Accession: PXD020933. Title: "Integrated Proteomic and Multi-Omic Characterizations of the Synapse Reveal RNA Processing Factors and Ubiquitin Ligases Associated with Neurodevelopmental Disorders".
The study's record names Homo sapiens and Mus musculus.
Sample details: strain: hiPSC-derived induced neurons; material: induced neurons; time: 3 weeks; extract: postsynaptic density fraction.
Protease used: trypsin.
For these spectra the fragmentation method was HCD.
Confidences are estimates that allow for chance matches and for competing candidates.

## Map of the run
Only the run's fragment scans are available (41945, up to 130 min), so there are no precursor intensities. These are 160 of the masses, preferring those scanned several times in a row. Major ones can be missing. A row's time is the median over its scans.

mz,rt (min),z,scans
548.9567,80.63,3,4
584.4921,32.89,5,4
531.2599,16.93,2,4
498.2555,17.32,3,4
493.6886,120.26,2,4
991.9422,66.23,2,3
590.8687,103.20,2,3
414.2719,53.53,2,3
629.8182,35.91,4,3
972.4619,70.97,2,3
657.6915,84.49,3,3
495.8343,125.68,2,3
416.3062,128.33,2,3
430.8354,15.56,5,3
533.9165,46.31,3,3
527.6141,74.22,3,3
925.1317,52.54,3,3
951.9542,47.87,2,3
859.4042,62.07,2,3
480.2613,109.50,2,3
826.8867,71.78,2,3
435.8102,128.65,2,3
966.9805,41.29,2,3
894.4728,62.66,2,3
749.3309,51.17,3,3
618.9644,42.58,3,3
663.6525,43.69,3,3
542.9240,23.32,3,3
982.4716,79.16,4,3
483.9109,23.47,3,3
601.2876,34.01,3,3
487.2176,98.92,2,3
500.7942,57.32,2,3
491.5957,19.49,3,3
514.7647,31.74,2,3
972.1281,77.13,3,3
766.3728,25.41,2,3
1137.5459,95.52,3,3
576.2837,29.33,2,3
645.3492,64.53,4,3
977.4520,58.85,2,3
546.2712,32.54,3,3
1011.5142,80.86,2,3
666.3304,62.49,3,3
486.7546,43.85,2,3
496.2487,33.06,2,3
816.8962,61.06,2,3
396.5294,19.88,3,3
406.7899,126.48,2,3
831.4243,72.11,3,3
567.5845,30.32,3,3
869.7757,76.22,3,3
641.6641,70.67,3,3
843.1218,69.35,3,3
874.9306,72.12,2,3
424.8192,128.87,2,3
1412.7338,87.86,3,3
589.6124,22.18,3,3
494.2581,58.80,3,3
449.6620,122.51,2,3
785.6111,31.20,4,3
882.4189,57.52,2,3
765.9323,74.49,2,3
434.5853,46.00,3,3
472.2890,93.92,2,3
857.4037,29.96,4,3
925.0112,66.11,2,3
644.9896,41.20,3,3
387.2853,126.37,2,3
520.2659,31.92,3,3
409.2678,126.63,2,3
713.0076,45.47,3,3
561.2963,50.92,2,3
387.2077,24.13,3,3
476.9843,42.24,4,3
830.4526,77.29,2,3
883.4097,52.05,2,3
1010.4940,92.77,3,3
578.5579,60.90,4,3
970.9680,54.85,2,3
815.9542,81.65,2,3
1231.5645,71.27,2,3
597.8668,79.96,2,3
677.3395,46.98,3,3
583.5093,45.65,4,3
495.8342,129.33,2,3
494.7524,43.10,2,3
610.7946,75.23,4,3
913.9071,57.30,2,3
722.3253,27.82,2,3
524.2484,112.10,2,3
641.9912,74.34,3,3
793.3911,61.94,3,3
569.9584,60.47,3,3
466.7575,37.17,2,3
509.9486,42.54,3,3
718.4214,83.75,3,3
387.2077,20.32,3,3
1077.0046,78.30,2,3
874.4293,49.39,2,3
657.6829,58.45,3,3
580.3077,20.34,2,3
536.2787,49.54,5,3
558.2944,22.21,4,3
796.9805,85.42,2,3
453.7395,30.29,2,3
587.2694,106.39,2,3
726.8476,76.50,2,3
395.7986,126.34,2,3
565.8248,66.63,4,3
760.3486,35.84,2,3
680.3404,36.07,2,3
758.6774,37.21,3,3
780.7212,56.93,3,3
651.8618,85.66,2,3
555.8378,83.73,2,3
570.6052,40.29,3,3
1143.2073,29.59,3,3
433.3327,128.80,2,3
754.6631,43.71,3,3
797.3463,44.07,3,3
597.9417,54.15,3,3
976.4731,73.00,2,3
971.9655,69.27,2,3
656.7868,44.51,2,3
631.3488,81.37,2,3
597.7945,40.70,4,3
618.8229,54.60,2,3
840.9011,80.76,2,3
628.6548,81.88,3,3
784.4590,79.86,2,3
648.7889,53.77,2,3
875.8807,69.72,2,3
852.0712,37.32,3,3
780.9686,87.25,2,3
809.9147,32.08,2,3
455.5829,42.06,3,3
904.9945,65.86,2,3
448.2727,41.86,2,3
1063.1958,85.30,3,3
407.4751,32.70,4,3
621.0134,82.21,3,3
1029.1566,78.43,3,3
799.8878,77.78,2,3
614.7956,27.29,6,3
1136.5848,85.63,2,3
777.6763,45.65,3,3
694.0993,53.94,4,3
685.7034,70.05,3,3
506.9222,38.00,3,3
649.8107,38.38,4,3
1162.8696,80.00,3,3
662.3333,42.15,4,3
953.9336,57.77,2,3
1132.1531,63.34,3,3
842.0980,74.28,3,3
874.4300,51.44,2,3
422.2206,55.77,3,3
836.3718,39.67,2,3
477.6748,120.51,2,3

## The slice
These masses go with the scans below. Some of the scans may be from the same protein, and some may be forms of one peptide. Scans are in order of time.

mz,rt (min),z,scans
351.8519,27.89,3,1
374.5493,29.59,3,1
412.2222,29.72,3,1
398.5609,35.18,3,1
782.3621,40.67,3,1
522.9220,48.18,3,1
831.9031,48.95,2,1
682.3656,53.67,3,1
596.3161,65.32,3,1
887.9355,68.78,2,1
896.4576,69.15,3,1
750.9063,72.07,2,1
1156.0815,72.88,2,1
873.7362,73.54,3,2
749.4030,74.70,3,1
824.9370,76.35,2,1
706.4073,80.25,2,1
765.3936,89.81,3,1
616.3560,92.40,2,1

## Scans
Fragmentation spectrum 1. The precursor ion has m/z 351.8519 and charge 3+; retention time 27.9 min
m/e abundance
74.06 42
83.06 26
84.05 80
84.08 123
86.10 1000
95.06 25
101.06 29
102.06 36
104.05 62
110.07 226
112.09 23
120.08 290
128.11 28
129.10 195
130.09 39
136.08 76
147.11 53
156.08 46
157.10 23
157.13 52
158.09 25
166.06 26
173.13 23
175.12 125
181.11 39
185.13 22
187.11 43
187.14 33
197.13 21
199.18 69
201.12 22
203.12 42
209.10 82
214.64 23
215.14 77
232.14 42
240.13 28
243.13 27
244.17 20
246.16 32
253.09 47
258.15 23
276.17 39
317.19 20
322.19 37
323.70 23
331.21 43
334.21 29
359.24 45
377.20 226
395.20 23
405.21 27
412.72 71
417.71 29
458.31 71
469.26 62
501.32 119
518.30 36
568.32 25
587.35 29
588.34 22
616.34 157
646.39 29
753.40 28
Identified fragments: 175.12 = y1 +R | 276.17 = y2 +T | 405.21 = y3 +E | 518.30 = y4 +L | 646.39 = y5 +K | 323.70 = y5^2 | 158.09 = y1-NH3 | 74.06 = T immonium | 84.05 = E-H2O immonium | 84.08 = K-NH3 immonium | 86.10 = L/I immonium | 102.06 = E immonium | 104.05 = M immonium | 112.09 = R-NH3 immonium | 120.08 = F immonium
Top candidate: FMEKLETR
P(correct): 98%

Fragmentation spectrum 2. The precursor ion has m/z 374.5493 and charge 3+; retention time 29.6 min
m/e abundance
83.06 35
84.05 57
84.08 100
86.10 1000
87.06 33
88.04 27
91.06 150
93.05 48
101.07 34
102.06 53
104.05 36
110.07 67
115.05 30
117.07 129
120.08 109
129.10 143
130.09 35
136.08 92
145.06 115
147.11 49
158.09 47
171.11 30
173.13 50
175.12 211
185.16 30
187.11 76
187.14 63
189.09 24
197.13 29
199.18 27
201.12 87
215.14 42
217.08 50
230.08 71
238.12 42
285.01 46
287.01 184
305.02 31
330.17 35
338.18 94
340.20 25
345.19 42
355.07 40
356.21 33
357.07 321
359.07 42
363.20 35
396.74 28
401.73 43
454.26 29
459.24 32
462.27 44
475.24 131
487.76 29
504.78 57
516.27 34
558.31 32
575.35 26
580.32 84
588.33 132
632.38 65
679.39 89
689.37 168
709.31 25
Identified fragments: 175.12 = y1 +R | 338.18 = y2 +Y | 580.32 = y4 +NK | 679.39 = y5 +V | 340.20 = y5^2 | 396.74 = y6^2 +I | 454.26 = y7^2 +D | 504.78 = y8^2 +T | 215.14 = b2 +IT | 330.17 = b3 +D | 158.09 = y1-NH3 | 197.13 = b2-H2O | 187.14 = a2 | 84.08 = K-NH3 immonium | 86.10 = L/I immonium | 87.06 = N immonium | 88.04 = D immonium | 136.08 = Y immonium
Top candidate: ITDIVNKYR
P(correct): 99%

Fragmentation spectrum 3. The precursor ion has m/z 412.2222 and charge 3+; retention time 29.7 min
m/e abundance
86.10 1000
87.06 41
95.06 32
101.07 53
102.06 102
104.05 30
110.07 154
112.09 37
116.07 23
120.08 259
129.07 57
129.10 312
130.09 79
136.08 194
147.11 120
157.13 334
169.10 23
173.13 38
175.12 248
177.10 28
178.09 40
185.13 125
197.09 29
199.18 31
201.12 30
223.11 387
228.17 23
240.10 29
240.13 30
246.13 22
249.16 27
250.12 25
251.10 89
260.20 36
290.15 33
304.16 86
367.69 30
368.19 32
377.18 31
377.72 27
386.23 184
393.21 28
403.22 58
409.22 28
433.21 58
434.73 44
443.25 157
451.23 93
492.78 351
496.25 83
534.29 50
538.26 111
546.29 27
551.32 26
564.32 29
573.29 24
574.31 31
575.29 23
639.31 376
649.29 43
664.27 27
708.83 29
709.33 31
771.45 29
Identified fragments: 175.12 = y1 +R | 771.45 = y6 | 386.23 = y6^2 | 443.25 = y7^2 +N | 492.78 = y8^2 +V | 574.31 = y9^2 +Y | 251.10 = b2 +SY | 377.72 = y6-NH3^2 | 434.73 = y7-NH3^2 | 223.11 = a2 | 377.18 = internal-YVN | 86.10 = L/I immonium | 87.06 = N immonium | 102.06 = E immonium | 112.09 = R-NH3 immonium | 136.08 = Y immonium
Top candidate: SYVNPTELRR
P(correct): 98%

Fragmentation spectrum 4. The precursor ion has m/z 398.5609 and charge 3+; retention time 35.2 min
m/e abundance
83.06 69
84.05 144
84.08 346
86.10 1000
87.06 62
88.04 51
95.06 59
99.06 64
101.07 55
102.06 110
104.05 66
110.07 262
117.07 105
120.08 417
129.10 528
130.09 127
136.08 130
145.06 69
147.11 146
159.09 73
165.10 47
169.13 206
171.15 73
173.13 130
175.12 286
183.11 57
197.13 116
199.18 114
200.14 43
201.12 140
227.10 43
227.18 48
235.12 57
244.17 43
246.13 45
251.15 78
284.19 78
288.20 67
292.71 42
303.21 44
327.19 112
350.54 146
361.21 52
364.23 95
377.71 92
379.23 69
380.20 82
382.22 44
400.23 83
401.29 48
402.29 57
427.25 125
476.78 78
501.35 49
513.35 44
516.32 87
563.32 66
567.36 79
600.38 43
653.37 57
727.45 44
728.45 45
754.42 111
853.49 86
Identified fragments: 175.12 = y1 +R | 288.20 = y2 +L | 401.29 = y3 +L | 516.32 = y4 +D | 653.37 = y5 +H | 327.19 = y5^2 | 754.42 = y6 +T | 377.71 = y6^2 | 853.49 = y7 +V | 427.25 = y7^2 | 476.78 = y8^2 +V | 350.54 = y9^3 +P | 145.06 = b2 +GS | 117.07 = a2 | 86.10 = L/I immonium | 88.04 = D immonium | 110.07 = H immonium
Top candidate: GSPVVTHDLLR
P(correct): 99%

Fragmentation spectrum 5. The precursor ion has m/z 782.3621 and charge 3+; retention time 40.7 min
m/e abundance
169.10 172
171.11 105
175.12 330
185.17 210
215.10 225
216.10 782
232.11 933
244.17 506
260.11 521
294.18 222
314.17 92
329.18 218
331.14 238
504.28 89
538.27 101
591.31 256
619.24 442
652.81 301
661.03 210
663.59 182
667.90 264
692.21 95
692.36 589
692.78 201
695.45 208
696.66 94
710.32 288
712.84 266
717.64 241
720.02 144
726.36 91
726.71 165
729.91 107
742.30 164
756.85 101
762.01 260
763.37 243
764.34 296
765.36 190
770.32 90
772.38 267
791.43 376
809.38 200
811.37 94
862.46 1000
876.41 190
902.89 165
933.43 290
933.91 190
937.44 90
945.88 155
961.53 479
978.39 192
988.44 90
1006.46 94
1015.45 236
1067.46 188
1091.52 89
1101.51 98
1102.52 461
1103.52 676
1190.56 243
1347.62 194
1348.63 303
Identified fragments: 504.28 = y5 | 591.31 = y6 +S | 692.36 = y7 +T | 791.43 = y8 +V | 862.46 = y9 +A | 961.53 = y10 +V | 260.11 = b2 +C[Carbamidomethyl]V | 331.14 = b3 +A | 619.24 = b11^2 | 692.78 = b12^2 +F | 232.11 = a2 | 216.10 = internal-ASG
Top candidate: C[Carbamidomethyl]VASGKM[Oxidation]DENEFVAVTSTNAAK
P(correct): 90%

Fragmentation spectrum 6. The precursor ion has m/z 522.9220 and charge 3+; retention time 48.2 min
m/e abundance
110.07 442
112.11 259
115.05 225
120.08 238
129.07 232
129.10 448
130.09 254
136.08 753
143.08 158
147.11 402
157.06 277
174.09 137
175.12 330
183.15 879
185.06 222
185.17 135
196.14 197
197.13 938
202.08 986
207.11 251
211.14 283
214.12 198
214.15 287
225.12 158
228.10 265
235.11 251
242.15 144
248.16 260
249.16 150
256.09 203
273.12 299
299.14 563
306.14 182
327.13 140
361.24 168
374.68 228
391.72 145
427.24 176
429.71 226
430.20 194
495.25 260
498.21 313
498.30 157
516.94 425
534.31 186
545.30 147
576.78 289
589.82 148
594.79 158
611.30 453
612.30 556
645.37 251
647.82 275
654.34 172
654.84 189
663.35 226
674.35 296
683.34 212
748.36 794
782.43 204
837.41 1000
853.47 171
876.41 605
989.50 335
Identified fragments: 175.12 = y1 +R | 498.21 = y3 +C[Carbamidomethyl]Y | 611.30 = y4 +L | 748.36 = y5 +H | 374.68 = y5^2 | 876.41 = y6 +Q | 989.50 = y7 +L | 495.25 = y7^2 | 576.78 = y8^2 +Y | 612.30 = y9^2 +A | 647.82 = y10^2 +A | 683.34 = y11^2 +A | 202.08 = b2 +SN | 273.12 = b3 +A | 430.20 = y6-NH3^2 | 185.06 = b2-NH3 | 256.09 = b3-NH3 | 327.13 = b4-NH3 | 174.09 = a2 | 214.12 = internal-AAA | 306.14 = internal-AAY | 110.07 = H immonium | 136.08 = Y immonium
Top candidate: SNAAAYLQHLC[Carbamidomethyl]YR
P(correct): 99%
Another precursor seems to contribute: QIEETLAHFHLTK/3 at m/z 522.95, with 147.11 = y1 | 242.15 = b2 | 248.16 = y2 | 361.24 = y3 | 498.30 = y4 | 645.37 = y5 | 782.43 = y6 | 853.47 = y7

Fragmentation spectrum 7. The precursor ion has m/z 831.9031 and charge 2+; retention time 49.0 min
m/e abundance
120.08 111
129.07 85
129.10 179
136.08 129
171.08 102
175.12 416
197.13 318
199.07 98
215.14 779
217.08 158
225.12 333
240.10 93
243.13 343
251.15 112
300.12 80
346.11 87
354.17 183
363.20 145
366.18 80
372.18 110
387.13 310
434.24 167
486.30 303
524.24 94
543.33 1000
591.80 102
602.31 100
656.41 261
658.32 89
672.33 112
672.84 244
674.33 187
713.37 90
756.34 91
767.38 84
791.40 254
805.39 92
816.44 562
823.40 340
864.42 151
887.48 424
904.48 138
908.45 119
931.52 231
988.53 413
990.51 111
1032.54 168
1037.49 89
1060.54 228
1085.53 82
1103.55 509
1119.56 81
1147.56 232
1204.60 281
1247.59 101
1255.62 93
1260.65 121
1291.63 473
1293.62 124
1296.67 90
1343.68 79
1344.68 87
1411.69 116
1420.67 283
Identified fragments: 175.12 = y1 +R | 486.30 = y4 +PTL | 543.33 = y5 +G | 656.41 = y6 +I | 816.44 = y7 +C[Carbamidomethyl] | 887.48 = y8 +A | 988.53 = y9 +T | 1103.55 = y10 +D | 1204.60 = y11 +T | 1291.63 = y12 +S | 1420.67 = y13 +E | 243.13 = b2 +EI | 372.18 = b3 +E | 225.12 = b2-H2O | 354.17 = b3-H2O | 215.14 = a2 | 823.40 = prec-NH3^2 | 199.07 = internal-ES-H2O | 217.08 = internal-ES
Top candidate: EIESTDTAC[Carbamidomethyl]IGPTLR
P(correct): 99%
Another precursor seems to contribute: QQM[Oxidation]LDQDELLASTR/2 at m/z 832.40, with 363.20 = y3 | 434.24 = y4 | 904.48 = y8 | 1032.54 = y9 | 1147.56 = y10 | 1260.65 = y11

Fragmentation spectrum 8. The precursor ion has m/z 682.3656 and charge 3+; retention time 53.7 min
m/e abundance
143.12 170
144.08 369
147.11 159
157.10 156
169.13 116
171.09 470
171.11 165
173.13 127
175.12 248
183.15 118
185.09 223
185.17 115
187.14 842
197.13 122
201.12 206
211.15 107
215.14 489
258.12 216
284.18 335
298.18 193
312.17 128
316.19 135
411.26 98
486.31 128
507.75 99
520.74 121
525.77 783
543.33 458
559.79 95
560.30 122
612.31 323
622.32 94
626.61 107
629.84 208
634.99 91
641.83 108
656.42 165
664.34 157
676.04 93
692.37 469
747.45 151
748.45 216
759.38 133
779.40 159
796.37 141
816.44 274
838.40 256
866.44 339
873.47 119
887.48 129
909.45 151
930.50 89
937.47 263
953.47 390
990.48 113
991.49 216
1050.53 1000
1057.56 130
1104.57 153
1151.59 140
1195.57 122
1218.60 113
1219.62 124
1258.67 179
Relative to scan 7, this peptide measures about 382.28 Da heavier. Recurring here: scan 7's y1, y4, y5, y6, y7 and y8.
Identified fragments: 175.12 = y1 +R | 486.31 = y4 +PTL | 543.33 = y5 +G | 656.42 = y6 +I | 816.44 = y7 +C[Carbamidomethyl] | 887.48 = y8 +A | 1057.56 = b9
Top candidate: ILREIESTDTAC[Carbamidomethyl]IGPTLR
P(correct): 90%

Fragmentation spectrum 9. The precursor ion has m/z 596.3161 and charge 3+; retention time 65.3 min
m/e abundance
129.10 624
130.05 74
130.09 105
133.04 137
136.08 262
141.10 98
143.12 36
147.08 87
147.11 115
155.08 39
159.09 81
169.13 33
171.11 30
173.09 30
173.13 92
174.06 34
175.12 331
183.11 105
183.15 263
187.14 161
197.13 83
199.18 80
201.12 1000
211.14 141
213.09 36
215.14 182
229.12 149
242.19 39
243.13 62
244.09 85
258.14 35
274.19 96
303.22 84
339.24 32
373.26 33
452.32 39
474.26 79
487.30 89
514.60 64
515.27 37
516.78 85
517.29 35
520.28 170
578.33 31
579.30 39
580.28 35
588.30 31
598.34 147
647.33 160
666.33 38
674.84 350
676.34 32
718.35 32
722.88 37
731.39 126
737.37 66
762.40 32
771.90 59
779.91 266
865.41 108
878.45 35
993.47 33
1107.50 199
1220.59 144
Identified fragments: 175.12 = y1 +R | 274.19 = y2 +V | 373.26 = y3 +V | 487.30 = y4 +N | 647.33 = y5 +C[Carbamidomethyl] | 1107.50 = y8 +NQW[Dioxidation] | 1220.59 = y9 +L | 674.84 = y10^2 +K | 731.39 = y11^2 +I | 779.91 = y12^2 +P | 520.28 = y12^3 | 229.12 = b2 +DL | 666.33 = y10-NH3^2 | 722.88 = y11-NH3^2 | 201.12 = a2 | 183.15 = internal-LP-CO | 211.14 = internal-LP | 242.19 = internal-IK | 339.24 = internal-PIK | 452.32 = internal-LPIK | 133.04 = C(cam) immonium | 159.09 = W immonium
Top candidate: DLPIKLNQW[Dioxidation]C[Carbamidomethyl]NVVR
P(correct): 90%

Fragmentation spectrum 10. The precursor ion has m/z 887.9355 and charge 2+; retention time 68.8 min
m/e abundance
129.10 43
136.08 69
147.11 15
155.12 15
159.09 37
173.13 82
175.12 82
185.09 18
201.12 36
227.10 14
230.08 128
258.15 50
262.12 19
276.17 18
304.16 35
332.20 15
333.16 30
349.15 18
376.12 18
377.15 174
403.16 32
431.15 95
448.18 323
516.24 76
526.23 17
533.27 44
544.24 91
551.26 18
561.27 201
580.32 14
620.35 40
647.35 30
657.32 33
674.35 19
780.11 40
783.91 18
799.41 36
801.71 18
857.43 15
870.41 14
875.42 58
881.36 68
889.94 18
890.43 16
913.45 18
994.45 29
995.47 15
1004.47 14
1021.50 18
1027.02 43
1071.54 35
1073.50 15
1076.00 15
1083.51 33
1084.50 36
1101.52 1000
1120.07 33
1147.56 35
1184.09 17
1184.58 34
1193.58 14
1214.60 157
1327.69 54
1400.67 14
Identified fragments: 175.12 = y1 +R | 304.16 = y2 +E | 875.42 = y8 | 1004.47 = y9 +E | 1101.52 = y10 +P | 551.26 = y10^2 | 1214.60 = y11 +I | 1327.69 = y12 +L | 230.08 = b2 +DN | 377.15 = b3 +F | 448.18 = b4 +A | 561.27 = b5 +L | 674.35 = b6 +I | 1083.51 = y10-H2O | 1084.50 = y10-NH3 | 431.15 = b4-NH3 | 544.24 = b5-NH3 | 657.32 = b6-NH3 | 349.15 = a3 | 533.27 = a5 | 227.10 = internal-PE | 262.12 = internal-NF | 332.20 = internal-FAL | 333.16 = internal-NFA
Top candidate: DNFALIPEGTNGIEER
P(correct): 99%

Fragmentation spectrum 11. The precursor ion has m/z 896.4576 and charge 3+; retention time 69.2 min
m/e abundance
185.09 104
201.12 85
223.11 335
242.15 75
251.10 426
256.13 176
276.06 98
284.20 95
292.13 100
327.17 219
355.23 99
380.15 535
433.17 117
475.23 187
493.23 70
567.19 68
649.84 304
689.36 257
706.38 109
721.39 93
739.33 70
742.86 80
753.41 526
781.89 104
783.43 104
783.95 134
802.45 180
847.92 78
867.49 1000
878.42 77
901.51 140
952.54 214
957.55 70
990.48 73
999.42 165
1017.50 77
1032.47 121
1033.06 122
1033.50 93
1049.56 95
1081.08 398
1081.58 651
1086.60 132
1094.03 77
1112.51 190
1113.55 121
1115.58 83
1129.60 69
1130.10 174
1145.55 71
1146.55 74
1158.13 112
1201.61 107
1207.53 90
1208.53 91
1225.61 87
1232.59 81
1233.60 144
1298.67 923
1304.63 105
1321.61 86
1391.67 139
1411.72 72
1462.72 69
Identified fragments: 783.43 = y15^2 | 867.49 = y17^2 +PA | 952.54 = y19^2 +GI | 1081.08 = y21^2 +PC[Carbamidomethyl] | 1129.60 = y22^2 +P | 1158.13 = y23^2 +G | 1081.58 = y21^2 iso1 | 1130.10 = y22^2 iso1
Top candidate: ADADGPPC[Carbamidomethyl]GIPAPQGISSLTSAVPRPR
P(correct): 60%

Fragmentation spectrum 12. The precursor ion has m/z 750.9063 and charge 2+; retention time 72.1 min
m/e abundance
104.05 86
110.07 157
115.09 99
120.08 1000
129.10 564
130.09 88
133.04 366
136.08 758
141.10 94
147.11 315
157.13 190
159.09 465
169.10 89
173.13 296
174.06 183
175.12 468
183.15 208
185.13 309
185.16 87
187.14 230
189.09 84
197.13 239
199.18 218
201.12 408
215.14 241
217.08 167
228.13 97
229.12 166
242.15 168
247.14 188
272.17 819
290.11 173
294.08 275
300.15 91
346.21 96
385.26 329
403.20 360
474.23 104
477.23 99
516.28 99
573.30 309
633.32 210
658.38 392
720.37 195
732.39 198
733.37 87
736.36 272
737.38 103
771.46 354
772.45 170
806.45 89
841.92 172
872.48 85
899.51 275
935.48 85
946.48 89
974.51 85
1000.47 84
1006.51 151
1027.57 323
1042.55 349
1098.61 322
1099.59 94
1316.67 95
Identified fragments: 175.12 = y1 +R | 272.17 = y2 +P | 385.26 = y3 +L | 658.38 = y5 +C[Carbamidomethyl]L | 771.46 = y6 +L | 899.51 = y7 +Q | 1027.57 = y8 +Q | 1098.61 = y9 +A | 1316.67 = y10 +W[Dioxidation] | 185.13 = b2 +LA | 403.20 = b3 +W[Dioxidation] | 474.23 = b4 +A | 157.13 = a2 | 133.04 = C(cam) immonium | 159.09 = W immonium
Top candidate: LAW[Dioxidation]AQQLC[Carbamidomethyl]LLPR
P(correct): 90%

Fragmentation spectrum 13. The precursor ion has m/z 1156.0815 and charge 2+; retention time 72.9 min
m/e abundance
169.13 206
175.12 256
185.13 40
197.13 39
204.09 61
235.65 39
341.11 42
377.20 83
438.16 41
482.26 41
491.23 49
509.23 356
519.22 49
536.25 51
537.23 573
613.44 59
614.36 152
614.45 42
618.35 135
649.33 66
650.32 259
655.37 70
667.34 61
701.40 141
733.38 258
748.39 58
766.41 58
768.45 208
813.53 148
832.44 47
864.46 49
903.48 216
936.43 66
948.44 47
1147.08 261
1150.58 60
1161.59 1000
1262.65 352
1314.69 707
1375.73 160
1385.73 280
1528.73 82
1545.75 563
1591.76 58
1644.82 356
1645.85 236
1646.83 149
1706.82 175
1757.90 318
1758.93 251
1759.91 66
Identified fragments: 175.12 = y1 +R | 614.36 = y5 | 701.40 = y6 +S | 864.46 = y7 +Y | 1161.59 = y10 +PAE | 1262.65 = y11 +T | 1375.73 = y12 +L | 1706.82 = y15 +DSE | 185.13 = b2 +AI | 936.43 = b9 | 1150.58 = b11 +LT | 1147.08 = prec-H2O^2
Top candidate: AILGSYDSELTPAEYSPQLTR
P(correct): 90%

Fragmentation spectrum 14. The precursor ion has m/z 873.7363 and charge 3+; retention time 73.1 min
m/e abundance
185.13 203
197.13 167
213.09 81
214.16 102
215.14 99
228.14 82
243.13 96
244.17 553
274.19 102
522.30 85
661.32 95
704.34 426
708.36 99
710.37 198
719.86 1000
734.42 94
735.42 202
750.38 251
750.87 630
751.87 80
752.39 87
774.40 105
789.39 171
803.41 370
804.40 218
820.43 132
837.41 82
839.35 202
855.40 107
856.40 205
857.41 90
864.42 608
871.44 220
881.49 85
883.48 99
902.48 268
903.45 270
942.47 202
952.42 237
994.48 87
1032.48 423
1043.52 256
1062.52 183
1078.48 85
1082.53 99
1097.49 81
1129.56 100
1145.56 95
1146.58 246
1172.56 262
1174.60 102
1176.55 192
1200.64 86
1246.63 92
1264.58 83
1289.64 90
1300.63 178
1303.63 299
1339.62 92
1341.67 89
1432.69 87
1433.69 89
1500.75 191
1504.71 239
Identified fragments: 244.17 = y2 +PK | 704.34 = y7 | 803.41 = y8 +V | 902.48 = y9 +V | 1062.52 = y10 +C[Carbamidomethyl] | 1176.55 = y11 +N | 1289.64 = y12 +L | 952.42 = b8
Top candidate: SQM[Oxidation]ESM[Oxidation]LISGYALNC[Carbamidomethyl]VVGSQGMPK
P(correct): 90%
Another precursor seems to contribute: AIEEGTLEEIEEEVR/2 at m/z 873.42, with 185.13 = b2 | 274.19 = y2 | 661.32 = y5 | 774.40 = y6 | 903.45 = y7 | 1246.63 = y10 | 1432.69 = y12

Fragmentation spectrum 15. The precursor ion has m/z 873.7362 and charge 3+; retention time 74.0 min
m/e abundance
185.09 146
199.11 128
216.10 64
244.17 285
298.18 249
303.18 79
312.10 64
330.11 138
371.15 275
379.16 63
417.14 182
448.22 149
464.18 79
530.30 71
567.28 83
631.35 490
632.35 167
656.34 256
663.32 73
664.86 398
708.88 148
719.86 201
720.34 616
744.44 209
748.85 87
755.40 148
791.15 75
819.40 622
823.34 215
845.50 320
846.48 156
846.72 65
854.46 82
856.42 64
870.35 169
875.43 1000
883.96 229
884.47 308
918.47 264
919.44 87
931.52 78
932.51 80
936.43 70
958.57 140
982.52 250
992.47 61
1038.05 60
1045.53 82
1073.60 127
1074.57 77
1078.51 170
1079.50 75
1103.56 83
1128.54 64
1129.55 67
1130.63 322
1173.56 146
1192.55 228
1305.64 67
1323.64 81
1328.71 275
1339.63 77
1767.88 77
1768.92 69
Identified fragments: 244.17 = y2 +PK | 448.22 = y4 +GM[Oxidation] | 663.32 = y6 +SQ | 720.34 = y7 +G | 819.40 = y8 +V | 918.47 = y9 +V | 1078.51 = y10 +C[Carbamidomethyl] | 1192.55 = y11 +N | 1305.64 = y12 +L | 216.10 = b2 +SQ | 823.34 = b7 | 936.43 = b8 +I | 656.34 = y7-CH4SO | 755.40 = y8-CH4SO | 1128.54 = y21-NH3^2 | 330.11 = b3-NH3
Top candidate: SQMESM[Oxidation]LISGYALNC[Carbamidomethyl]VVGSQGM[Oxidation]PK
P(correct): 55%
Lower-ranked matches: SQM[Oxidation]ESMLISGYALNC[Carbamidomethyl]VVGSQGM[Oxidation]PK (prob. 40%)

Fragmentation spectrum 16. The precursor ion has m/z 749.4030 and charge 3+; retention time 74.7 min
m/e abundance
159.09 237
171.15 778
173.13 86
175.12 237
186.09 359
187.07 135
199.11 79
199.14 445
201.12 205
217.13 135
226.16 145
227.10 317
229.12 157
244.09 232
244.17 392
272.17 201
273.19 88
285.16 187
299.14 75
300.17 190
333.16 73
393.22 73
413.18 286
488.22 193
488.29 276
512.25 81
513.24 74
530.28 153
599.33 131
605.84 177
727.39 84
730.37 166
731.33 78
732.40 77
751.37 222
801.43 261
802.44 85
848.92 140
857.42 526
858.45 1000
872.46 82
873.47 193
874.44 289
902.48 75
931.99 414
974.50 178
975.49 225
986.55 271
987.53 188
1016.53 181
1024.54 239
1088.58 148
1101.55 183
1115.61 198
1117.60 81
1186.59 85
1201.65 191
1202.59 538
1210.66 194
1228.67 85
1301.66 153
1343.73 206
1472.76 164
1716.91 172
Identified fragments: 244.17 = y2 +PK | 488.29 = y4 +PF | 1115.61 = y9 | 1343.73 = y11 +DI | 858.45 = y14^2 +PFQ | 931.99 = y15^2 +F | 1024.54 = y17^2 +GQ | 199.14 = b2 +VV | 226.16 = y2-H2O | 605.84 = y10-H2O^2 | 727.39 = y12-H2O^2 | 171.15 = a2 | 285.16 = internal-VGQ | 333.16 = internal-GQF | 488.22 = internal-PFQD
Top candidate: VVGQFPFQDIELEKQPFPK
P(correct): 90%

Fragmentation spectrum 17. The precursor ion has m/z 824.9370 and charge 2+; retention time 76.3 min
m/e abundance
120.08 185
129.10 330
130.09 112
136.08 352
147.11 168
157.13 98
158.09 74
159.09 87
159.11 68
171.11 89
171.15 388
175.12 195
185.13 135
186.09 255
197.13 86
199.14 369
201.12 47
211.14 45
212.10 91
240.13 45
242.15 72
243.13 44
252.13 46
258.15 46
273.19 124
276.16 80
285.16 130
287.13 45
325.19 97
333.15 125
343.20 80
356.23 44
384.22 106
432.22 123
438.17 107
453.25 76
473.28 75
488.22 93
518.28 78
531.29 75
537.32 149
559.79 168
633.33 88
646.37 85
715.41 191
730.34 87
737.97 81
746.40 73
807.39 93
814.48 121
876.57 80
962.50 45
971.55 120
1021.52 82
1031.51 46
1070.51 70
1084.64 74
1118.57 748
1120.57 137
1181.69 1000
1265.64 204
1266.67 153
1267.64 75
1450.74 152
Against scan 16, the neutral mass is about 597.33 Da lighter. Recurring here: that scan's b2. Shifted by that mass, divided by the ion's charge: scan 16's y9 to 518.28 (y4 here), y11 to 746.40 (y6 here), y14^2 to 559.79 (y9^2 here), y15^2 to 633.33 (y10^2 here).
Identified fragments: 147.11 = y1 +K | 276.16 = y2 +E | 518.28 = y4 +EL | 746.40 = y6 +DI | 1021.52 = y8 +FQ | 1118.57 = y9 +P | 559.79 = y9^2 | 1265.64 = y10 +F | 633.33 = y10^2 | 1450.74 = y12 +GQ | 199.14 = b2 +VV | 384.22 = b4 +GQ | 531.29 = b5 +F | 129.10 = y1-H2O | 130.09 = y1-NH3 | 258.15 = y2-H2O | 171.15 = a2 | 356.23 = a4 | 285.16 = internal-VGQ | 333.15 = internal-GQF | 432.22 = internal-VGQF | 488.22 = internal-PFQD | 730.34 = internal-PFQDIE | 120.08 = F immonium
Top candidate: VVGQFPFQDIELEK
P(correct): 99%

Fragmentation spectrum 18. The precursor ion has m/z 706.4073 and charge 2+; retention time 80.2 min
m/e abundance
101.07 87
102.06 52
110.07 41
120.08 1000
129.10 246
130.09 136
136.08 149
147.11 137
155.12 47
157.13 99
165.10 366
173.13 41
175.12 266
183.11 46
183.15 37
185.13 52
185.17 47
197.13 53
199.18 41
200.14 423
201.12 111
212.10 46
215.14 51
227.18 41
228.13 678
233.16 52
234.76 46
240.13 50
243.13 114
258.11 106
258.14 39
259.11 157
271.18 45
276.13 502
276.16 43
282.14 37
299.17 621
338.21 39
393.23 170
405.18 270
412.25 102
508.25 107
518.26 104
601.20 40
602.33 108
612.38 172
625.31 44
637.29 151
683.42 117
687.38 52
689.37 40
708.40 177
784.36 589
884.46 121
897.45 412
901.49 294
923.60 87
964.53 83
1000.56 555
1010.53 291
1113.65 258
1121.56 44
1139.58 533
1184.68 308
Identified fragments: 175.12 = y1 +R | 612.38 = y5 | 683.42 = y6 +A | 901.49 = y7 +W[Dioxidation] | 1000.56 = y8 +V | 1113.65 = y9 +I | 1184.68 = y10 +A | 228.13 = b2 +NL | 299.17 = b3 +A | 412.25 = b4 +I | 884.46 = y7-NH3 | 282.14 = b3-NH3 | 200.14 = a2 | 271.18 = a3
Top candidate: NLAIVW[Dioxidation]APNLLR
P(correct): 45%
Lower-ranked matches: NLALVW[Dioxidation]APNLLR (prob. 45%)

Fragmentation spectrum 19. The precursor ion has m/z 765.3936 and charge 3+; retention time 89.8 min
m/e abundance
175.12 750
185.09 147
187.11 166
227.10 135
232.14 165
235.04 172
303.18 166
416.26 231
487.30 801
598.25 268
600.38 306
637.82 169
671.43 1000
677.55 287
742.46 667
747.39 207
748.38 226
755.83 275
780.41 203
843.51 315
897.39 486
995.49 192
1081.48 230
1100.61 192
Identified fragments: 175.12 = y1 +R | 232.14 = y2 +G | 303.18 = y3 +A | 416.26 = y4 +L | 487.30 = y5 +A | 600.38 = y6 +L | 671.43 = y7 +A | 742.46 = y8 +A | 843.51 = y9 +T | 1100.61 = y12 +GEA | 598.25 = b7 | 897.39 = b10 +GEL | 1081.48 = b12 +PS | 185.09 = internal-PS | 227.10 = internal-PE
Top candidate: ADGGPEAGELPSIGEATAALALAGR
P(correct): 99%

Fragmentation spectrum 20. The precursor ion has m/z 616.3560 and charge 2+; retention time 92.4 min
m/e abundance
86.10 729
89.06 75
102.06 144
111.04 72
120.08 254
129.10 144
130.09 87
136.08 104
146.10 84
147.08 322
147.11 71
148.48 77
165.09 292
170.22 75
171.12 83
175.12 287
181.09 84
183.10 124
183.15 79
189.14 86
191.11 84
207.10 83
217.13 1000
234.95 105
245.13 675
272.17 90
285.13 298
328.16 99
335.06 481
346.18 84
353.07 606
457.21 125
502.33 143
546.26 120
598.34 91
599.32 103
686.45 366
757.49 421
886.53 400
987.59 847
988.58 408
Identified fragments: 175.12 = y1 +R | 502.33 = y4 +TIL | 686.45 = y6 +AI | 757.49 = y7 +A | 886.53 = y8 +E | 987.59 = y9 +T | 245.13 = b2 +[Delta:H(2)C(2)]-FA | 346.18 = b3 +T | 546.26 = b5 +EA | 328.16 = b3-H2O | 457.21 = b4-H2O | 146.10 = a1 | 217.13 = a2 | 86.10 = L/I immonium | 102.06 = E immonium | 120.08 = F immonium
Top candidate: [Delta:H(2)C(2)]-FATEAAITILR
P(correct): 80%

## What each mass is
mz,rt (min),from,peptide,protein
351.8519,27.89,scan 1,FMEKLETR,EXOC6B
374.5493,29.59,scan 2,ITDIVNKYR,RALGAPB
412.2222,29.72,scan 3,SYVNPTELRR,RALGAPB
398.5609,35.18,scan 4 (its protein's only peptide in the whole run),GSPVVTHDLLR,HECTD1 (rests on one peptide)
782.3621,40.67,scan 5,C[Carbamidomethyl]VASGKM[Oxidation]DENEFVAVTSTNAAK,DPYSL4
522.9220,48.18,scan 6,SNAAAYLQHLC[Carbamidomethyl]YR,CTNND1
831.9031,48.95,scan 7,EIESTDTAC[Carbamidomethyl]IGPTLR,EXOC6B
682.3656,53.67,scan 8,ILREIESTDTAC[Carbamidomethyl]IGPTLR,EXOC6B
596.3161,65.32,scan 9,DLPIKLNQW[Dioxidation]C[Carbamidomethyl]NVVR,EPRS1
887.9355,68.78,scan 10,DNFALIPEGTNGIEER,DPYSL4
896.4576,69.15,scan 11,ADADGPPC[Carbamidomethyl]GIPAPQGISSLTSAVPRPR (uncertain),"ARHGAP33, if the peptide is right"
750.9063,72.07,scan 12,LAW[Dioxidation]AQQLC[Carbamidomethyl]LLPR,RALGAPB
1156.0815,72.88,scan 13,AILGSYDSELTPAEYSPQLTR,MAD1L1
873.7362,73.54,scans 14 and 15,SQM[Oxidation]ESM[Oxidation]LISGYALNC[Carbamidomethyl]VVGSQGMPK,TCP1
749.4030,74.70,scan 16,VVGQFPFQDIELEKQPFPK,EXOC6B
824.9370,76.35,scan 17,VVGQFPFQDIELEK,EXOC6B
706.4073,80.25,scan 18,NLAIVW[Dioxidation]APNLLR (I or L uncertain),ARHGAP33 (or a close relative)
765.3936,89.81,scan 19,ADGGPEAGELPSIGEATAALALAGR,PHLDB1
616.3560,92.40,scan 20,[Delta:H(2)C(2)]-FATEAAITILR (uncertain),"TCP1, if the peptide is right"

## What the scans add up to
- Scans 1, 7, 8, 16 and 17: 5 peptides of Exocyst complex component 6B (EXOC6B, Q9Y2D4). These scans cover residues 21-38, 49-56 and 468-486 of its 811 residues.
- Scans 2, 3 and 12: 3 peptides of Ral GTPase-activating protein subunit beta (RALGAPB, Q86X10). These scans cover residues 603-612, 985-996 and 1463-1471 of its 1494 residues.
- Scans 5 and 10: 2 peptides of Dihydropyrimidinase-related protein 4 (DPYSL4, O14531). These scans cover residues 346-361 and 369-390 of its 572 residues.